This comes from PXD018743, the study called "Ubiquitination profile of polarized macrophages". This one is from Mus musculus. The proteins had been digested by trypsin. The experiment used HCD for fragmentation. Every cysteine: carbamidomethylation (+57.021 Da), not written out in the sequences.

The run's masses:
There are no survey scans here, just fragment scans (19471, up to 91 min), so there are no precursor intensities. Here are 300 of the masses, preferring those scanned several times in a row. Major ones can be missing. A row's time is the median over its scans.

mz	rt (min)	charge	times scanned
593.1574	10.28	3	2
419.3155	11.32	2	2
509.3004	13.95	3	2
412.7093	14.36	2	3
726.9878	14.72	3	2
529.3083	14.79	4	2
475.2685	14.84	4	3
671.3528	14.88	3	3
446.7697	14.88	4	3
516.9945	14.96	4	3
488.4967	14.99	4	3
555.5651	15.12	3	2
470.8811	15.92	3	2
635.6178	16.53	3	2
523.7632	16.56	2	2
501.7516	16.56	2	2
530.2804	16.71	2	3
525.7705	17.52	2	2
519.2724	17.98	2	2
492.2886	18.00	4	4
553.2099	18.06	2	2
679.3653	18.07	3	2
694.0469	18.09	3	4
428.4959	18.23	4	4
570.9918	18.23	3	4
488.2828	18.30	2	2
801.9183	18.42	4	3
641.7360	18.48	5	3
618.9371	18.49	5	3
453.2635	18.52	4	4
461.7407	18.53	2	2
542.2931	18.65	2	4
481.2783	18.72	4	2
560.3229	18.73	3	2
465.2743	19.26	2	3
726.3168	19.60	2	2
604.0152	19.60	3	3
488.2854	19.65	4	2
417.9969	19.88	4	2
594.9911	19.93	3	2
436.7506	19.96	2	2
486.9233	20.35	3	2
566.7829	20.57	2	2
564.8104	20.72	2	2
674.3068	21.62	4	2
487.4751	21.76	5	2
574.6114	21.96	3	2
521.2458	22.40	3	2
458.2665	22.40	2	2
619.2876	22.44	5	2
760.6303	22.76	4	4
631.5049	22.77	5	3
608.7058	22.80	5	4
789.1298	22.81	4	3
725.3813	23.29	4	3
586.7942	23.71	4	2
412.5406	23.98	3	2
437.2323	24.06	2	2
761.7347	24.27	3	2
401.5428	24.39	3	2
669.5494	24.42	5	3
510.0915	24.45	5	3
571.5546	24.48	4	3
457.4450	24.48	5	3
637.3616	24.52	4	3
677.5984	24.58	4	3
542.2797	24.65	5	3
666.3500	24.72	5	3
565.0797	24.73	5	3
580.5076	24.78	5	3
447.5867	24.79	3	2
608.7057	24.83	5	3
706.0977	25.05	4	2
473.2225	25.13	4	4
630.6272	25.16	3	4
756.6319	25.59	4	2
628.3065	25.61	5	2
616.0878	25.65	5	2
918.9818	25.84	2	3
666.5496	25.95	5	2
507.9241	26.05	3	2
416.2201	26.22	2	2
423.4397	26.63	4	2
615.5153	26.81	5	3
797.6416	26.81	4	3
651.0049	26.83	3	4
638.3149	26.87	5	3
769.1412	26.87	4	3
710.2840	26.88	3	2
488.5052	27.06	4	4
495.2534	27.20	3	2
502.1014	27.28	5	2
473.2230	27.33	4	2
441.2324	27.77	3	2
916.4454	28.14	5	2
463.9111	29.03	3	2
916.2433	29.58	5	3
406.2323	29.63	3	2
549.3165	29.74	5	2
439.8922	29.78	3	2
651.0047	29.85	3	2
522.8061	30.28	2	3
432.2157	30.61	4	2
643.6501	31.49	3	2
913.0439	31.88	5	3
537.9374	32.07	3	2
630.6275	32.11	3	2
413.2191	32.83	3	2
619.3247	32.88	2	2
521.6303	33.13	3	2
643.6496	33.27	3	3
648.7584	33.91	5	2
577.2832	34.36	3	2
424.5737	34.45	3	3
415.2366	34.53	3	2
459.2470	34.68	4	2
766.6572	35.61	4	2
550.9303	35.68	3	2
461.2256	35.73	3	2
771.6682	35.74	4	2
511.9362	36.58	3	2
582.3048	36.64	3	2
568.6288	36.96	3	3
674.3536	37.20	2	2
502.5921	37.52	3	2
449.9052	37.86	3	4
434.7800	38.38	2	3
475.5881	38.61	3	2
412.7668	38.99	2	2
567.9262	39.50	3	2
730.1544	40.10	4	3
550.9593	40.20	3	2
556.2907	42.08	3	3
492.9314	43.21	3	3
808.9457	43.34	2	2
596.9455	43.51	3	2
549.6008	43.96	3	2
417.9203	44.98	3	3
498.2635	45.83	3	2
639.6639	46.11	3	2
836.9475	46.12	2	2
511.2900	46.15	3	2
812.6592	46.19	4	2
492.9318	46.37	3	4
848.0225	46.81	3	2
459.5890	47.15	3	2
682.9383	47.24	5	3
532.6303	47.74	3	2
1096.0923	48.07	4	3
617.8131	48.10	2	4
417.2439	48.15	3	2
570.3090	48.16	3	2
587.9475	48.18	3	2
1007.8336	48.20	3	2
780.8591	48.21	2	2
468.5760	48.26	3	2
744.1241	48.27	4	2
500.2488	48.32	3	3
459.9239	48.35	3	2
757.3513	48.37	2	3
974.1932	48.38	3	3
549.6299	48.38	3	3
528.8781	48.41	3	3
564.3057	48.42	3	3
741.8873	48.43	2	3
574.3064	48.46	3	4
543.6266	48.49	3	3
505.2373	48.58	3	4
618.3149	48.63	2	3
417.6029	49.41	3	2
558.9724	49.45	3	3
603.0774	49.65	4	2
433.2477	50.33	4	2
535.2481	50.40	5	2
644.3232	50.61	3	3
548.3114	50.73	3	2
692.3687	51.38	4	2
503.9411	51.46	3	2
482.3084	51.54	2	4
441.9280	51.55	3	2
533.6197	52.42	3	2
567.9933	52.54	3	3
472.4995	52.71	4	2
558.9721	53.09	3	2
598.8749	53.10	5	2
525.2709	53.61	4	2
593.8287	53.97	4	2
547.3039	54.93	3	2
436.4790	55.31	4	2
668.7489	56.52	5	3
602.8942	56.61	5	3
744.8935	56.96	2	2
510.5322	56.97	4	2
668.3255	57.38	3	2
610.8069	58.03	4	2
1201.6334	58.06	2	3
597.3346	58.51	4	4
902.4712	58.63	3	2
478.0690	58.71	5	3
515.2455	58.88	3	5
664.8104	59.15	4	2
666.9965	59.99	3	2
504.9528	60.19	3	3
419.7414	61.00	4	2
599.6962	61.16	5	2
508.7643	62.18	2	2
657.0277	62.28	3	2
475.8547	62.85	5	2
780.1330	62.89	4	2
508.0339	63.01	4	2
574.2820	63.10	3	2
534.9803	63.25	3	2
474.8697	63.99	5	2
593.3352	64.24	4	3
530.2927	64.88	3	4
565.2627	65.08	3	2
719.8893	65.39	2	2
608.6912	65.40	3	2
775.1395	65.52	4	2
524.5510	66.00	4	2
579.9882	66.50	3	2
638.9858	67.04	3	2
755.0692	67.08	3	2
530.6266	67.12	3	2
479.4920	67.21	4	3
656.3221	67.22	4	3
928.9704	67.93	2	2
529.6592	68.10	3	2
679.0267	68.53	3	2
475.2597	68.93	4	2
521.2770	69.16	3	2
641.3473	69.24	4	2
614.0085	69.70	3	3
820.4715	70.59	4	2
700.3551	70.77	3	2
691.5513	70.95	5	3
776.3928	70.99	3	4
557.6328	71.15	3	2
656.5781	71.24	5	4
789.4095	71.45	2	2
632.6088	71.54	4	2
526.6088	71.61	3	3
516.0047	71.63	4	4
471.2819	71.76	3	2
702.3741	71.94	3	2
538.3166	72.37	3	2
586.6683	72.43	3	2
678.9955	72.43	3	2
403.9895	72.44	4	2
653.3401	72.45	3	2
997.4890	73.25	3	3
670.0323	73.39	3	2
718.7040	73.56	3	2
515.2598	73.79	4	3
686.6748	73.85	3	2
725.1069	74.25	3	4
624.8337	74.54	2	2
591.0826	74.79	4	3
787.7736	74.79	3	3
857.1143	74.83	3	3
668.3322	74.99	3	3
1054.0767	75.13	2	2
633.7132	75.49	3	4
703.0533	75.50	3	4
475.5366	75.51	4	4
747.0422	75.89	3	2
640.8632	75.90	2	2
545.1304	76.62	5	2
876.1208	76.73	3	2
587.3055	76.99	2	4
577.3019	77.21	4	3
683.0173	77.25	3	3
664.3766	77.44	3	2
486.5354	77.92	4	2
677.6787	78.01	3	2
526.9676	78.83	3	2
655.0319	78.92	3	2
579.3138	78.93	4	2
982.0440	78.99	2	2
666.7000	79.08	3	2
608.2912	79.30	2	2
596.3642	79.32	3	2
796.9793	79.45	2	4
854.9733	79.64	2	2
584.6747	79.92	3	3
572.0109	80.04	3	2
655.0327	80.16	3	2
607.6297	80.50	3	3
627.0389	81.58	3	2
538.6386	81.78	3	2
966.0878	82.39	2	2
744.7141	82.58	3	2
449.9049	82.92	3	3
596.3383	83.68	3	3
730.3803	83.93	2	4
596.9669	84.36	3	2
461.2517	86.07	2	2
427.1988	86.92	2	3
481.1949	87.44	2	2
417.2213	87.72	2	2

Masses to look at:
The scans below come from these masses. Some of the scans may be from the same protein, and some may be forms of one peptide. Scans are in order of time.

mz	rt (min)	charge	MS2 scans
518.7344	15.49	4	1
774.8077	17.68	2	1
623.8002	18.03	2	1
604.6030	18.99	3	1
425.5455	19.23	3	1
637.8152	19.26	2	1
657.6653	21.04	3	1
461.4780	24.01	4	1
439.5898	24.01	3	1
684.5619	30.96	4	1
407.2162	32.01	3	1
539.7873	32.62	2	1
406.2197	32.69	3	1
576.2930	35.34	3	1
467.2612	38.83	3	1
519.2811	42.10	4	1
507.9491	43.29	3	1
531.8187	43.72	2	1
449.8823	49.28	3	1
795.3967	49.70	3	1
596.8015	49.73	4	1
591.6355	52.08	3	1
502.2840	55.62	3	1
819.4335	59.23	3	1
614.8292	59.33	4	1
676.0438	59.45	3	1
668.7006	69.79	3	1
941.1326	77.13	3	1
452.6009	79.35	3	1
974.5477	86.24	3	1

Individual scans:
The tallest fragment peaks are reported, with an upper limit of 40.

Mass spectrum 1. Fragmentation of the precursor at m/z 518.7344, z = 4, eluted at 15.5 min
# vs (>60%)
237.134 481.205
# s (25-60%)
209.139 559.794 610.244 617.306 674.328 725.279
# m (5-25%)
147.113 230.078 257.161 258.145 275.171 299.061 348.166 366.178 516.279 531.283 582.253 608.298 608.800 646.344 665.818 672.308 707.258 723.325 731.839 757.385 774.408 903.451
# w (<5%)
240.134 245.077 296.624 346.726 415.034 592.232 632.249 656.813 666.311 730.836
Matched peaks:
481.21 b4
237.13 b2
610.24 b5
559.79 y8(2+)
617.31 y9(2+)
209.14 a2
674.33 y10(2+)
725.28 b6
903.45 y6
258.15 y2-17
348.17 b3-18
366.18 b3
665.82 y10-17(2+)
731.84 y11(2+)
608.80 y9-17(2+)
275.17 y2
757.39 y5-17
257.16 y2-18
646.34 y4
230.08 internal DN
516.28 y7(2+)
582.25 a5
774.41 y5
147.11 y1
723.33 y11-17(2+)
707.26 b6-18
608.30 y9-18(2+)
592.23 b5-18
245.08 internal ED
296.62 b5-18(2+)
Peptide call: HVEDEDNDSKEQEK(+114.04)QK
Match confidence: very strong

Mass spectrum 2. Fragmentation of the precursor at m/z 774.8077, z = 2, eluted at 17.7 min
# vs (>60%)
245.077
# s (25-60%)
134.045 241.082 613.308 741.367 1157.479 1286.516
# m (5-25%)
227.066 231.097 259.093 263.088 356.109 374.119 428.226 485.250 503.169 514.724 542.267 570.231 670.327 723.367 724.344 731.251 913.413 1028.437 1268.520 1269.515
Matched peaks:
245.08 y2-18
134.05 y1
613.31 b6
741.37 b8
1157.48 b12
1286.52 b13
241.08 internal EE-18
428.23 b3
259.09 internal EE
670.33 b7
913.41 b10
263.09 y2
374.12 y3-18
514.72 b11(2+)
724.34 b8-17
485.25 b4
1028.44 b11
542.27 b5
1269.52 b13-17
231.10 internal EE-28
1268.52 b13-18
570.23 b12-18(2+)
503.17 y4-18
Peptide call: K(+114.04)GQGGAGAGDDEEED
Match confidence: very strong

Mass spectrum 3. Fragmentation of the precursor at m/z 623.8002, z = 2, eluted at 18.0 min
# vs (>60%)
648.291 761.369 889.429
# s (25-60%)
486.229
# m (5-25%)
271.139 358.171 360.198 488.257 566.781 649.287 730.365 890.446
Matched peaks:
889.43 y7
648.29 y5
761.37 y6
486.23 b3
360.20 y3
488.26 y4
358.17 b2
Peptide call: DK(+114.04)QICQGQR
Match confidence: very strong

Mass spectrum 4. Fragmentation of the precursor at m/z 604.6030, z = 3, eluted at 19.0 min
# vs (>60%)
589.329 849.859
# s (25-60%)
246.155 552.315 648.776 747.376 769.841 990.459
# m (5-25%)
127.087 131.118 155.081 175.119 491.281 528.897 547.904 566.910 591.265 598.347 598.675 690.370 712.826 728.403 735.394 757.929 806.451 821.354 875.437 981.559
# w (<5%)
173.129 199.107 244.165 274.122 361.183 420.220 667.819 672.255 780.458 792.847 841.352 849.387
Matched peaks:
849.86 y13(2+)
769.84 y12(2+)
648.78 y11(2+)
566.91 y13(3+)
591.27 y10(2+)
175.12 y1
841.35 y13-17(2+)
274.12 b2
420.22 y4
Peptide call: ICK(+114.04)DRPSCTCSASR
Match confidence: strong

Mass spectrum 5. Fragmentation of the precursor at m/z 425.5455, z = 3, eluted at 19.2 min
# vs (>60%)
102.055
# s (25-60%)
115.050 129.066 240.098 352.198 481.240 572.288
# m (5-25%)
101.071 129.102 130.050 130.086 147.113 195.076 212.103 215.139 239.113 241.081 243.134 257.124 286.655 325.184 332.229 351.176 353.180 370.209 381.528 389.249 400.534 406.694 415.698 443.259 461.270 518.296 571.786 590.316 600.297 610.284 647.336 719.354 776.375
Matched peaks:
102.06 immonium E
240.10 b2-17
481.24 b4-18
352.20 b3-18
389.25 y2
147.11 y1
129.10 y1-18
353.18 b3-17
239.11 b2-18
257.12 b2
610.28 b5-18
518.30 y3
776.38 y5
101.07 a1
130.09 y1-17
370.21 b3
647.34 y4
Peptide call: QQLEEEEK(+114.04)K
Match confidence: very strong

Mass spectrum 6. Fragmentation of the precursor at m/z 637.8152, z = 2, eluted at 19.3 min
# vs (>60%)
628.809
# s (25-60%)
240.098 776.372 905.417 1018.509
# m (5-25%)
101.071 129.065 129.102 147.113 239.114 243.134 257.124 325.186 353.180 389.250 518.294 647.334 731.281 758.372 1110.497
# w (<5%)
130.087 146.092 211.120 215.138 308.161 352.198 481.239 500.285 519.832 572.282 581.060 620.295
The same neutral mass as scan 5, at another charge and at about the same time. Recurring here: that scan's b2, y1, y2, y3, y4 and y5.
Matched peaks:
628.81 parent-18(2+)
905.42 y6
240.10 b2-17
776.37 y5
1018.51 y7
353.18 b3-17
389.25 y2
147.11 y1
243.13 internal LE
257.12 b2
647.33 y4
239.11 b2-18
129.10 y1-18
101.07 a1
758.37 y5-18
518.29 y3
1110.50 b8-18
481.24 b4-18
500.29 y3-18
352.20 b3-18
130.09 y1-17
215.14 internal LE-28
Peptide call: QQLEEEEK(+114.04)K
Match confidence: very strong

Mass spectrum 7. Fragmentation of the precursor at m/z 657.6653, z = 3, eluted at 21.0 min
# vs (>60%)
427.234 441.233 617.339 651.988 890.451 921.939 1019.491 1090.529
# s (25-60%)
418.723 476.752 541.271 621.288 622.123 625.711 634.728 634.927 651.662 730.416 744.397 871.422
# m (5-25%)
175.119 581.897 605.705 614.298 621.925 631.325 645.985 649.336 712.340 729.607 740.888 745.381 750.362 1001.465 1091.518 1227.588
Matched peaks:
1019.49 y8
1090.53 y9
890.45 y7
617.34 y5
921.94 y15(2+)
441.23 b7(2+)
651.99 parent-17(3+)
730.42 y6
476.75 b8(2+)
541.27 b9(2+)
744.40 b6
621.29 b10(2+)
871.42 y14(2+)
651.66 parent-18(3+)
175.12 y1
750.36 y13(2+)
614.30 y10(2+)
712.34 b12-18(2+)
1227.59 y10
Peptide call: KTK(+114.04)SNAHAECLSQVQR
Match confidence: strong
Other contenders: K(+114.04)TKSNAHAECLSQVQR, very weak

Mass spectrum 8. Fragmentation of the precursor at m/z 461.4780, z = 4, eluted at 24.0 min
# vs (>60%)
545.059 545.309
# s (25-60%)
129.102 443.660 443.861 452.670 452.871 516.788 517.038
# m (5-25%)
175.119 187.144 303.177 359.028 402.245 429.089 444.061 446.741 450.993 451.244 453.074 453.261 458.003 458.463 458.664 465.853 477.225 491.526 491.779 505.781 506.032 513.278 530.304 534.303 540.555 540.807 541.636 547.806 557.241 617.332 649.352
Relative to scan 7, the neutral mass is about 128.09 Da lighter. The peaks in common include that scan's y1 and y5. Shifted by that mass, divided by the ion's charge: scan 7's b9(2+) to 477.23 (b8(2+) here), b10(2+) to 557.24 (b9(2+) here).
Matched peaks:
402.25 y3
557.24 b9(2+)
617.33 y5
175.12 y1
477.23 b8(2+)
530.30 y4
303.18 y2
513.28 y4-17
Peptide call: TK(+114.04)SNAHAECLSQVQR
Match confidence: strong

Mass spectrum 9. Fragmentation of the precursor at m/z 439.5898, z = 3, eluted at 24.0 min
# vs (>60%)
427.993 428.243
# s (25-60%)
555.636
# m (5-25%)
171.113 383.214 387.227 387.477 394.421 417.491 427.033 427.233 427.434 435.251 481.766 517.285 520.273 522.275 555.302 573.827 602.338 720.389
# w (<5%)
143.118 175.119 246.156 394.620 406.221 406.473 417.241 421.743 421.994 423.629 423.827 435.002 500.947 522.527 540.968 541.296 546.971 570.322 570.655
Matched peaks:
602.34 y10(2+)
517.29 y8(2+)
720.39 y6
383.21 y3
481.77 y7(2+)
573.83 y9(2+)
520.27 y4
171.11 b2
143.12 a2
175.12 y1
246.16 y2
Peptide call: LGLAK(+114.04)SIHHAR
Match confidence: very strong

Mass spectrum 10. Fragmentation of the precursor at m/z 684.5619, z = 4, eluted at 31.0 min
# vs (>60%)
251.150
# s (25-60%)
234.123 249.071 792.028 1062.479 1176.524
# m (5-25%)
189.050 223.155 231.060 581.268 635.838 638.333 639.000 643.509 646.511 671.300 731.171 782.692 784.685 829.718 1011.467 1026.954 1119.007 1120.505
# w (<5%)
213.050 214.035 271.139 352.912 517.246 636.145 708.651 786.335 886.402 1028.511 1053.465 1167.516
Matched peaks:
251.15 b2
249.07 y2
792.03 b21(3+)
223.16 a2
231.06 y2-18
671.30 internal PESK(+114.04)D
829.72 b22(3+)
1011.47 b17(2+)
786.34 y15(2+)
Peptide call: LHPESK(+114.04)DDKHGSYENAVHSGALDD
Match confidence: very weak
Other contenders: LHPESKDDK(+114.04)HGSYENAVHSGALDD, very weak

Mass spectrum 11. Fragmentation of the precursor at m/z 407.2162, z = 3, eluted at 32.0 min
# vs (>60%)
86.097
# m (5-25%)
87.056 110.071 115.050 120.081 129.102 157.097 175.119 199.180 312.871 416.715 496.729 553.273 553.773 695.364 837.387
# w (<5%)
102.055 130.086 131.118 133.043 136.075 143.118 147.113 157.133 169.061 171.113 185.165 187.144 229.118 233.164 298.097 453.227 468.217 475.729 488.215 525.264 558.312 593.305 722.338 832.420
Matched peaks:
86.10 immonium L/I
129.10 y1-18
553.77 y9(2+)
157.10 internal GV
837.39 y6
147.11 y1
102.06 immonium E
130.09 y1-17
143.12 a2
525.26 y8(2+)
171.11 b2
722.34 y5
593.31 y4
229.12 internal LD
475.73 y7(2+)
Peptide call: IGVLDEGK(+114.04)M(+15.99)K
Match confidence: very strong

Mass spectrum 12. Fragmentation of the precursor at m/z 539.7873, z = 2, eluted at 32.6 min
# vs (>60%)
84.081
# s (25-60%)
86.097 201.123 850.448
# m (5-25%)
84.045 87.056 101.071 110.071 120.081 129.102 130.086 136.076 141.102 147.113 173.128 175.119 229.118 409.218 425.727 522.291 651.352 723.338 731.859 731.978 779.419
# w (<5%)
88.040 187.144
Matched peaks:
201.12 a2
86.10 immonium L/I
850.45 y6
229.12 b2
651.35 y4
120.08 immonium F
175.12 y1
409.22 y3
779.42 y5
101.07 immonium Q
84.05 immonium Q-17
425.73 y6(2+)
88.04 a1
Peptide call: DLAQK(+114.04)SFR
Match confidence: moderate

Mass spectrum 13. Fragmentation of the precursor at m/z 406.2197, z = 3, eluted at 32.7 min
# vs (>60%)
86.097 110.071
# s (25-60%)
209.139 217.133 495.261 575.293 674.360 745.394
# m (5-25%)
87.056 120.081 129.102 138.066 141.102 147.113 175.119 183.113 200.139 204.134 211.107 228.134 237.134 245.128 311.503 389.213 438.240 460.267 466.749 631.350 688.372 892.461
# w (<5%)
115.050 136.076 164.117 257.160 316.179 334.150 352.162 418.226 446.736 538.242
Matched peaks:
86.10 immonium L/I
495.26 y9(2+)
745.39 y7
228.13 b2
892.46 y8
389.21 y4
211.11 b2-17
120.08 immonium F
204.13 y2
129.10 y1-18
87.06 immonium N
688.37 y6
200.14 a2
631.35 y5
147.11 y1
446.74 y8(2+)
316.18 y5(2+)
Peptide call: INPFGGK(+114.04)GQGK
Match confidence: very strong

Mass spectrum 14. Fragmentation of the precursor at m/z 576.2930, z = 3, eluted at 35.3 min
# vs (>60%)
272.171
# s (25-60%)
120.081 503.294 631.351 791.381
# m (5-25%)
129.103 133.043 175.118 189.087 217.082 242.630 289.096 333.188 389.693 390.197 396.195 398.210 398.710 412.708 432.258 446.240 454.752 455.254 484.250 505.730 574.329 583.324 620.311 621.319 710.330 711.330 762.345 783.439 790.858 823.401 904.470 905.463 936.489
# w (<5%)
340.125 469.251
Matched peaks:
791.38 y8
631.35 y7
503.29 y5
432.26 y4
333.19 y3
175.12 y1
823.40 b6
574.33 y6
133.04 immonium C(cam)
396.20 y8(2+)
936.49 b7
710.33 b5
904.47 y9
289.10 internal CGA
340.13 b3
Peptide call: DSHK(+114.04)QLLCGAAVGTR
Match confidence: very strong

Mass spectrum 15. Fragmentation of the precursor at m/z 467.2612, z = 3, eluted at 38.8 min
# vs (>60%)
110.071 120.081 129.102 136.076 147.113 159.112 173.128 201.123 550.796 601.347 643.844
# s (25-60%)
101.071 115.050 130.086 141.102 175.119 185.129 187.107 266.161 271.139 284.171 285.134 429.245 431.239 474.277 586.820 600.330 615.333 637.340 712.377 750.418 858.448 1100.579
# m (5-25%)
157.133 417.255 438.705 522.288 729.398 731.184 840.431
Matched peaks:
129.10 y1-18
159.11 internal SV-28
110.07 immonium H
550.80 y8(2+)
643.84 y10(2+)
173.13 a2
601.35 y5
120.08 immonium F
201.12 b2
147.11 y1
284.17 y2
858.45 y7
429.25 internal SVK(+114.04)
130.09 y1-17
712.38 y6-17
600.33 y9(2+)
266.16 y2-18
431.24 y3
1100.58 y8
101.07 immonium Q
187.11 internal SV
285.13 internal FH
840.43 y7-18
729.40 y6
Peptide call: ISVK(+114.04)EQGLFHK
Match confidence: very strong

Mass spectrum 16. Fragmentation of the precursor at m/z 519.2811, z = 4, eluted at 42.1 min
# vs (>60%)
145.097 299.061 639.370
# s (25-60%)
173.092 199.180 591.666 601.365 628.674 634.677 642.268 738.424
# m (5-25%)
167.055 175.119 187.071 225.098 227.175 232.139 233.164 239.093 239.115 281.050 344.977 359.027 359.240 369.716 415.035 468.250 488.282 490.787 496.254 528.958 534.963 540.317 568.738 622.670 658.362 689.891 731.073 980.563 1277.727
Matched peaks:
145.10 a2
639.37 y10(2+)
173.09 b2
738.42 y6
634.68 y16(3+)
601.37 y5
591.67 y15(3+)
488.28 y4
689.89 y11(2+)
175.12 y1
658.36 y17(3+)
369.72 y6(2+)
490.79 y7(2+)
225.10 internal SH
1277.73 y10
359.24 y3
534.96 y13(3+)
540.32 y8(2+)
980.56 y7
239.12 internal HT
187.07 internal EG
Peptide call: TAEGLSHTPTVK(+114.04)HLEALR
Match confidence: very strong

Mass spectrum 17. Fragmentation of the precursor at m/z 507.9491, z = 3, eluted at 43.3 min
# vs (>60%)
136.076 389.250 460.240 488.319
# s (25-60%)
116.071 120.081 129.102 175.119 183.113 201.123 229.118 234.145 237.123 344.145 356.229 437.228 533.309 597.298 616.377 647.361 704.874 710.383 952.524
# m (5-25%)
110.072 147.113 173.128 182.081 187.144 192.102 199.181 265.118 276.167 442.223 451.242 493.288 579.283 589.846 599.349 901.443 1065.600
Matched peaks:
460.24 y4
344.15 b3
201.12 a2
129.10 y1-18
952.52 y7
234.15 y2
229.12 b2
704.87 y11(2+)
597.30 y5
533.31 y8(2+)
710.38 y6
356.23 internal IK(+114.04)
647.36 y10(2+)
579.28 y5-18
110.07 immonium H
147.11 y1
1065.60 y8
493.29 internal K(+114.04)LH
589.85 y9(2+)
Peptide call: IDDLIK(+114.04)LHPESK
Match confidence: very strong

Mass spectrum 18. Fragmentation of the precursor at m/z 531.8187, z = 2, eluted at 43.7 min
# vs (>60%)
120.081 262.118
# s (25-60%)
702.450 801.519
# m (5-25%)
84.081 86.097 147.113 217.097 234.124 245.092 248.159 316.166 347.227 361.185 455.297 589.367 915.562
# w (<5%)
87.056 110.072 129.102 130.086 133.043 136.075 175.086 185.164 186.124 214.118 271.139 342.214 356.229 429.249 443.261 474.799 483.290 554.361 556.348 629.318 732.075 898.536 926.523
Matched peaks:
120.08 immonium F
262.12 b2
702.45 y5
801.52 y6
589.37 y4
84.08 immonium K-17
245.09 b2-17
347.23 y3
915.56 y7
147.11 y1
455.30 internal VLK(+114.04)
86.10 immonium L/I
361.19 b3
248.16 y2
234.12 a2
129.10 y1-18
342.21 internal K(+114.04)V
186.12 internal NV-28
214.12 internal NV
130.09 y1-17
356.23 internal LK(+114.04)
443.26 internal K(+114.04)VT
554.36 internal VLK(+114.04)V
87.06 immonium N
898.54 y7-17
556.35 internal LK(+114.04)VT
Peptide call: FNVLK(+114.04)VTK
Match confidence: very strong

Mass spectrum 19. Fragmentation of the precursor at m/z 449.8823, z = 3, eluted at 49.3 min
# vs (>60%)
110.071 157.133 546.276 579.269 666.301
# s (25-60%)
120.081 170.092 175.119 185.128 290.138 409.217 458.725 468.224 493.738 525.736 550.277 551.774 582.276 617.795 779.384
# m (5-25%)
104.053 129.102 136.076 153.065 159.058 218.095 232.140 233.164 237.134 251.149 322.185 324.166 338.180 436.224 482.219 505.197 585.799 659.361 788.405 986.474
Matched peaks:
579.27 y4
666.30 y5
110.07 immonium H
458.73 y7(2+)
779.38 y6
290.14 y4(2+)
120.08 immonium F
175.12 y1
551.77 y9(2+)
218.10 a2
482.22 y3
324.17 internal SVH
338.18 internal HLS
322.19 y2
251.15 internal HL
104.05 immonium M
237.13 internal VH
Peptide call: NMSVHLSPCFR
Match confidence: very strong

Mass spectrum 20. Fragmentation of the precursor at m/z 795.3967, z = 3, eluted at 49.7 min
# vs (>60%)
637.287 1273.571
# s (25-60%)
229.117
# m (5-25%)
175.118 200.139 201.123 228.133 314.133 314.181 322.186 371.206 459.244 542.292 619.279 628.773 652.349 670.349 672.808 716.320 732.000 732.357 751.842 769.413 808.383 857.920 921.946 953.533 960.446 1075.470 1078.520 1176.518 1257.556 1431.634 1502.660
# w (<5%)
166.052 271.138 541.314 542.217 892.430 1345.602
Matched peaks:
1273.57 y10
637.29 y10(2+)
229.12 b2
201.12 a2
808.38 y14(2+)
672.81 y11(2+)
1431.63 y12
960.45 y7
619.28 y4
751.84 y13(2+)
1075.47 y8
1502.66 y13
1176.52 y9
322.19 y2
769.41 b6
732.36 y5
542.29 b4
459.24 y3
716.32 y12(2+)
857.92 y15(2+)
628.77 y10-17(2+)
175.12 y1
314.18 internal AK(+114.04)
314.13 internal PTD
670.35 b5
921.95 y16(2+)
1078.52 y18(2+)
200.14 internal QV-28
953.53 b8
228.13 internal QV
542.22 internal PTDNN
Peptide call: VEAK(+114.04)QVLASAPTDNNLCHFR
Match confidence: very strong

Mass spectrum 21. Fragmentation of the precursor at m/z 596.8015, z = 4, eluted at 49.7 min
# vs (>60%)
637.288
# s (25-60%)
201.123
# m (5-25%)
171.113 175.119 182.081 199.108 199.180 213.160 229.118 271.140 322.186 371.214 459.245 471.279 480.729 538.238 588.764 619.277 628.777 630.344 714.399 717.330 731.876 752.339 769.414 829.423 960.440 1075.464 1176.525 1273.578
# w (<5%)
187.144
The same neutral mass as scan 20, at another charge and at about the same time. Recurring here: scan 20's y2, y3, y4, y7, y8, y9, y10 and y10(2+).
Matched peaks:
637.29 y10(2+)
201.12 a2
229.12 b2
1273.58 y10
628.78 y10-17(2+)
619.28 y4
322.19 y2
769.41 b6
1075.46 y8
175.12 y1
1176.53 y9
960.44 y7
199.11 internal PT
538.24 y8(2+)
588.76 y9(2+)
459.25 y3
480.73 y7(2+)
171.11 internal PT-28
213.16 internal VL
Peptide call: VEAK(+114.04)QVLASAPTDNNLCHFR
Match confidence: very strong

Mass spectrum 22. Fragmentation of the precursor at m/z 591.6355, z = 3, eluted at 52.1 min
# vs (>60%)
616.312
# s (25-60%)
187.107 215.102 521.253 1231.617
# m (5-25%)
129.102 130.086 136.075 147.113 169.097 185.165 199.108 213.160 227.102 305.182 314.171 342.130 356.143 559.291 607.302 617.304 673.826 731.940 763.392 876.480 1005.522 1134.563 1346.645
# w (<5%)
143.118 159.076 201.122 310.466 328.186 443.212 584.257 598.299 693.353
Matched peaks:
616.31 y10(2+)
215.10 b2
187.11 a2
1231.62 y10
521.25 y5
763.39 y6
129.10 y1-18
876.48 y7
185.17 internal VL-28
1005.52 y8
147.11 y1
673.83 y11(2+)
1134.56 y9
227.10 internal PE
305.18 y3
314.17 b3
356.14 internal PEE
607.30 y10-18(2+)
342.13 internal DPE
1346.65 y11
213.16 internal VL
130.09 y1-17
199.11 internal PE-28
328.19 internal DVL
443.21 internal DVLD
159.08 internal SA
201.12 y2-17
Peptide call: VDVLDPEELK(+114.04)SESAK
Match confidence: very strong

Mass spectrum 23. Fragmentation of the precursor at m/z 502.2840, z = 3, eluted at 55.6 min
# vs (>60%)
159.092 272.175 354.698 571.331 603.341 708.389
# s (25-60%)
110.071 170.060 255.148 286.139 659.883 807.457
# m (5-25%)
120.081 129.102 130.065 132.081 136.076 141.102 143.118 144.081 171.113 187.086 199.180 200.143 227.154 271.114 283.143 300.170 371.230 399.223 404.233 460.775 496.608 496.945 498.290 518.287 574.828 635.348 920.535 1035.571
Matched peaks:
272.18 y2
708.39 y5
603.34 y10(2+)
571.33 y4
354.70 y5(2+)
159.09 immonium W
255.15 y2-17
659.88 y11(2+)
286.14 internal GLD
110.07 immonium H
807.46 y6
518.29 y8(2+)
399.22 internal IGLD
574.83 y9(2+)
143.12 internal IG-28
171.11 internal IG
404.23 y6(2+)
496.95 parent-17(3+) isotope
460.78 y7(2+)
1035.57 y8
920.54 y7
300.17 b2
496.61 parent-17(3+)
Peptide call: WIGLDLVHGK(+114.04)PR
Match confidence: very strong

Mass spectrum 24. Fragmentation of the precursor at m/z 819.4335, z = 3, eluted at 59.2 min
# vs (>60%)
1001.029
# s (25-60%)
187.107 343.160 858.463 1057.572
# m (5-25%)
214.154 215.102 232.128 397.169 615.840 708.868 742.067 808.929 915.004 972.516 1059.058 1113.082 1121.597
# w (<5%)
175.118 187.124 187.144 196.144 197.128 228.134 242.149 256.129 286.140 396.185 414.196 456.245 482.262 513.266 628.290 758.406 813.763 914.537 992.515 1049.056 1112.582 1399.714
Matched peaks:
1001.03 y17(2+)
1057.57 y18(2+)
343.16 b3
187.11 a2
858.46 y14(2+)
215.10 b2
808.93 y13(2+)
915.00 y15(2+)
972.52 y16(2+)
708.87 y11(2+)
1121.60 y19(2+)
214.15 internal QI-28
1113.08 y19-17(2+)
615.84 y9(2+)
758.41 y12(2+)
456.25 b4
175.12 y1
242.15 internal QI
992.52 y17-17(2+)
1399.71 y11-17
286.14 internal IGD
628.29 b6
914.54 y7
414.20 internal QIGD
228.13 internal VQ
813.76 parent-17(3+)
1049.06 y18-17(2+)
513.27 b5
Peptide call: DVQIGDIVTVGECRPLSK(+114.04)TVR
Match confidence: very strong

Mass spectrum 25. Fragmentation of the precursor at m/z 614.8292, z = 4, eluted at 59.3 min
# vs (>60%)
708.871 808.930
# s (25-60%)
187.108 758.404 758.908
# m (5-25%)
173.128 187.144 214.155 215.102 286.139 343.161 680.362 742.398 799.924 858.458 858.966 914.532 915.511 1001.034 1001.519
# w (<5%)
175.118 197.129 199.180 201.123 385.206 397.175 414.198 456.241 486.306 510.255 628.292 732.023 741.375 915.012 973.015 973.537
The same neutral mass as scan 24, in a different charge state and at about the same time. Shared peaks include that scan's y1, y7, y11(2+), y12(2+), y13(2+), y14(2+), y15(2+) and y17(2+).
Matched peaks:
708.87 y11(2+)
808.93 y13(2+)
187.11 a2
758.91 y12(2+) isotope
758.40 y12(2+)
858.97 y14(2+) isotope
343.16 b3
215.10 b2
858.46 y14(2+)
173.13 internal VT-28
680.36 y10(2+)
914.53 y7
1001.03 y17(2+)
286.14 internal IGD
799.92 y13-18(2+)
741.38 b7
175.12 y1
915.01 y15(2+)
628.29 b6
201.12 internal VT
456.24 b4
414.20 internal QIGD
385.21 internal GDIV
Peptide call: DVQIGDIVTVGECRPLSK(+114.04)TVR
Match confidence: very strong

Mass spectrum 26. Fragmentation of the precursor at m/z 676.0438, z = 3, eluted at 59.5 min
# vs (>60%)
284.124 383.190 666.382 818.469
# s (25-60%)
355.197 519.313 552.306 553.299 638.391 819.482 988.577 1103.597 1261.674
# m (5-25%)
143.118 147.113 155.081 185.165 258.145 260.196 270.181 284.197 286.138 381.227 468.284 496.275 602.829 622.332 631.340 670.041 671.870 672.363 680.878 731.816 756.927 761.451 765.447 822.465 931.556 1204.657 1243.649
Matched peaks:
284.12 b3
666.38 b6
553.30 b5
1261.67 y12
765.45 b7
147.11 y1
631.34 y12(2+)
260.20 y2
680.88 y13(2+)
622.33 y12-18(2+)
670.04 parent-18(3+)
284.20 internal GIL
1243.65 y12-18
672.36 y13-17(2+)
286.14 internal DGI
671.87 y13-18(2+)
Peptide call: GEPLRIVNTSDVSDGILLK
Match confidence: strong

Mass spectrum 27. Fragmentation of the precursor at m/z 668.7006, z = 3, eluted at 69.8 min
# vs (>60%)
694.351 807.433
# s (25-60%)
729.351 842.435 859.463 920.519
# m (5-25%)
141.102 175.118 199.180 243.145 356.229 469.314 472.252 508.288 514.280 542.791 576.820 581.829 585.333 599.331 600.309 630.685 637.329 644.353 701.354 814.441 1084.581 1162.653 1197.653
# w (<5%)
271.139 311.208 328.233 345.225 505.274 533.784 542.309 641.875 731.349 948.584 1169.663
Matched peaks:
694.35 y6
807.43 y7
842.44 b7
920.52 y8
729.35 b6
508.29 y4
356.23 internal LK(+114.04)
472.25 b4
1084.58 b8
600.31 b5
814.44 a7
542.79 b8(2+)
637.33 y5
175.12 y1
1197.65 b9
599.33 b9(2+)
1162.65 y9
469.31 internal LK(+114.04)L
701.35 a6
581.83 y9(2+)
533.78 b8-18(2+)
345.23 y3
328.23 internal LK(+114.04)-28
1169.66 a9
Peptide call: SRLDQELK(+114.04)LIGEYGLR
Match confidence: very strong

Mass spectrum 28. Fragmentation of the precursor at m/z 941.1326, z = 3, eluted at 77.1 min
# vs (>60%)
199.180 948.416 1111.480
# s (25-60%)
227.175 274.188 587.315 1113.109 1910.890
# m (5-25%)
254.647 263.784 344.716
Matched peaks:
1111.48 y9
948.42 y8
199.18 a2
274.19 y2
587.32 y5
227.18 b2
1910.89 y15
Peptide call: LLLDNTQIMNALQK(+114.04)YSNCPTDVR
Match confidence: strong

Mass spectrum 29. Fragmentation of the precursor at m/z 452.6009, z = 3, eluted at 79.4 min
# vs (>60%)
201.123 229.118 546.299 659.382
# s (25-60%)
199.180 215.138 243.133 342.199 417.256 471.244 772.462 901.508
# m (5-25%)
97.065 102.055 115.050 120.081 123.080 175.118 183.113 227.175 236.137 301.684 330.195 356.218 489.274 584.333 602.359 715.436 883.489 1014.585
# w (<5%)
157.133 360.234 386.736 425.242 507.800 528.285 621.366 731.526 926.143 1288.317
Matched peaks:
546.30 y3
229.12 b2
201.12 a2
659.38 y4
772.46 y5
901.51 y6
417.26 y2
243.13 internal LE
199.18 internal IL-28
342.20 b3
471.24 internal DILE
215.14 internal LE-28
227.18 internal IL
356.22 internal ILE
175.12 y1
584.33 b5
1014.59 y7
102.06 immonium E
330.20 y4(2+)
883.49 y6-18
386.74 y5(2+)
528.29 y3-18
507.80 y7(2+)
Peptide call: LDILELLEK(+114.04)R
Match confidence: very strong

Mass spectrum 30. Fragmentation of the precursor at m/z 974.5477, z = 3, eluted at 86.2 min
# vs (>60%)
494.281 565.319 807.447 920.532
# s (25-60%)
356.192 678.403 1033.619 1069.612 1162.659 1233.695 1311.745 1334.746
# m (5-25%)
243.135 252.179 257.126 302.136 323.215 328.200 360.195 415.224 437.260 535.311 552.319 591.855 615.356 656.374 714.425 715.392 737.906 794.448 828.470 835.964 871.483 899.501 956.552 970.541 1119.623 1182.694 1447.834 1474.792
Matched peaks: -
Peptide call: none found

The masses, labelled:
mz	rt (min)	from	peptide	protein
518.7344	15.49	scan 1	HVEDEDNDSKEQEK(+114.04)QK	Cerk
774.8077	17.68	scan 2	K(+114.04)GQGGAGAGDDEEED	Rps9
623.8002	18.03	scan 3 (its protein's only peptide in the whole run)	DK(+114.04)QICQGQR	Atraid (rests on one peptide)
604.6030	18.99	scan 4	ICK(+114.04)DRPSCTCSASR	Cerk
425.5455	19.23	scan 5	QQLEEEEK(+114.04)K	Cerk
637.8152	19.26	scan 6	QQLEEEEK(+114.04)K	Cerk
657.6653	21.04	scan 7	KTK(+114.04)SNAHAECLSQVQR (site uncertain)	Orc4
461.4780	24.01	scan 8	TK(+114.04)SNAHAECLSQVQR	Orc4
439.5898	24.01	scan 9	LGLAK(+114.04)SIHHAR	Rps9
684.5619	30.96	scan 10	LHPESK(+114.04)DDKHGSYENAVHSGALDD (only a guess)	Tcp1, if the peptide is right
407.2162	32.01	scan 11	IGVLDEGK(+114.04)M(+15.99)K	Rps9
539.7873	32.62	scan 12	DLAQK(+114.04)SFR (uncertain)	Vps13c, if the peptide is right
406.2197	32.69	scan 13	INPFGGK(+114.04)GQGK	Cerk
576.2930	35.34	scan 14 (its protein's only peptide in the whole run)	DSHK(+114.04)QLLCGAAVGTR	Impdh1 (rests on one peptide)
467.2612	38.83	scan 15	ISVK(+114.04)EQGLFHK	Vps13c
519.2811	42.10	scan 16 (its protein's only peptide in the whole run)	TAEGLSHTPTVK(+114.04)HLEALR	Peli1 (rests on one peptide)
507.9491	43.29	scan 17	IDDLIK(+114.04)LHPESK	Tcp1
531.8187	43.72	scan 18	FNVLK(+114.04)VTK	Rps11
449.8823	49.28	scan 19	NMSVHLSPCFR	Rps11
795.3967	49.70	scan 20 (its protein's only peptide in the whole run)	VEAK(+114.04)QVLASAPTDNNLCHFR	Pycr3 (rests on one peptide)
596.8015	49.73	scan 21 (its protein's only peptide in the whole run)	VEAK(+114.04)QVLASAPTDNNLCHFR	Pycr3 (rests on one peptide)
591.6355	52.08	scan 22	VDVLDPEELK(+114.04)SESAK	Pbdc1
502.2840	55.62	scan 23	WIGLDLVHGK(+114.04)PR	Tcp1
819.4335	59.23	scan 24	DVQIGDIVTVGECRPLSK(+114.04)TVR	Rps11
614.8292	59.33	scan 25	DVQIGDIVTVGECRPLSK(+114.04)TVR	Rps11
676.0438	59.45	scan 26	GEPLRIVNTSDVSDGILLK	Vps13c
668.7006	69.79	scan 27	SRLDQELK(+114.04)LIGEYGLR	Rps9
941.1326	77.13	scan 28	LLLDNTQIMNALQK(+114.04)YSNCPTDVR	Orc4
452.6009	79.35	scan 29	LDILELLEK(+114.04)R	Orc4
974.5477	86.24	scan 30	unknown	-

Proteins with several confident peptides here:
- Scans 1, 4, 5, 6 and 13: 4 peptides of Ceramide kinase (Cerk, Q8K4Q7). These scans cover residues 137-147, 359-367, 464-479 and 483-496 of its 531 residues.
- Scans 2, 9, 11 and 27: 4 peptides of Small ribosomal subunit protein uS4 (Rps9, Q6ZWN5). These scans cover residues 23-38, 84-93, 117-127 and 180-194 of its 194 residues.
- Scans 7, 8, 28 and 29: 4 peptides of Origin recognition complex subunit 4 (Orc4, O88708). These scans cover residues 5-20, 193-202 and 401-423 of its 433 residues.
- Scans 15 and 26: 2 peptides of Intermembrane lipid transfer protein VPS13C (Vps13c, Q8BX70). These scans cover residues 1487-1505 and 3684-3694 of its 3748 residues. Scan 12 may belong here too.
- Scans 17 and 23: 2 peptides of T-complex protein 1 subunit alpha (Tcp1, P11983). These scans cover residues 485-496 and 527-538 of its 556 residues. Scan 10 may belong here too.
- Scans 18, 19, 24 and 25: 3 peptides of Small ribosomal subunit protein uS17 (Rps11, P62281). These scans cover residues 108-147 of its 158 residues.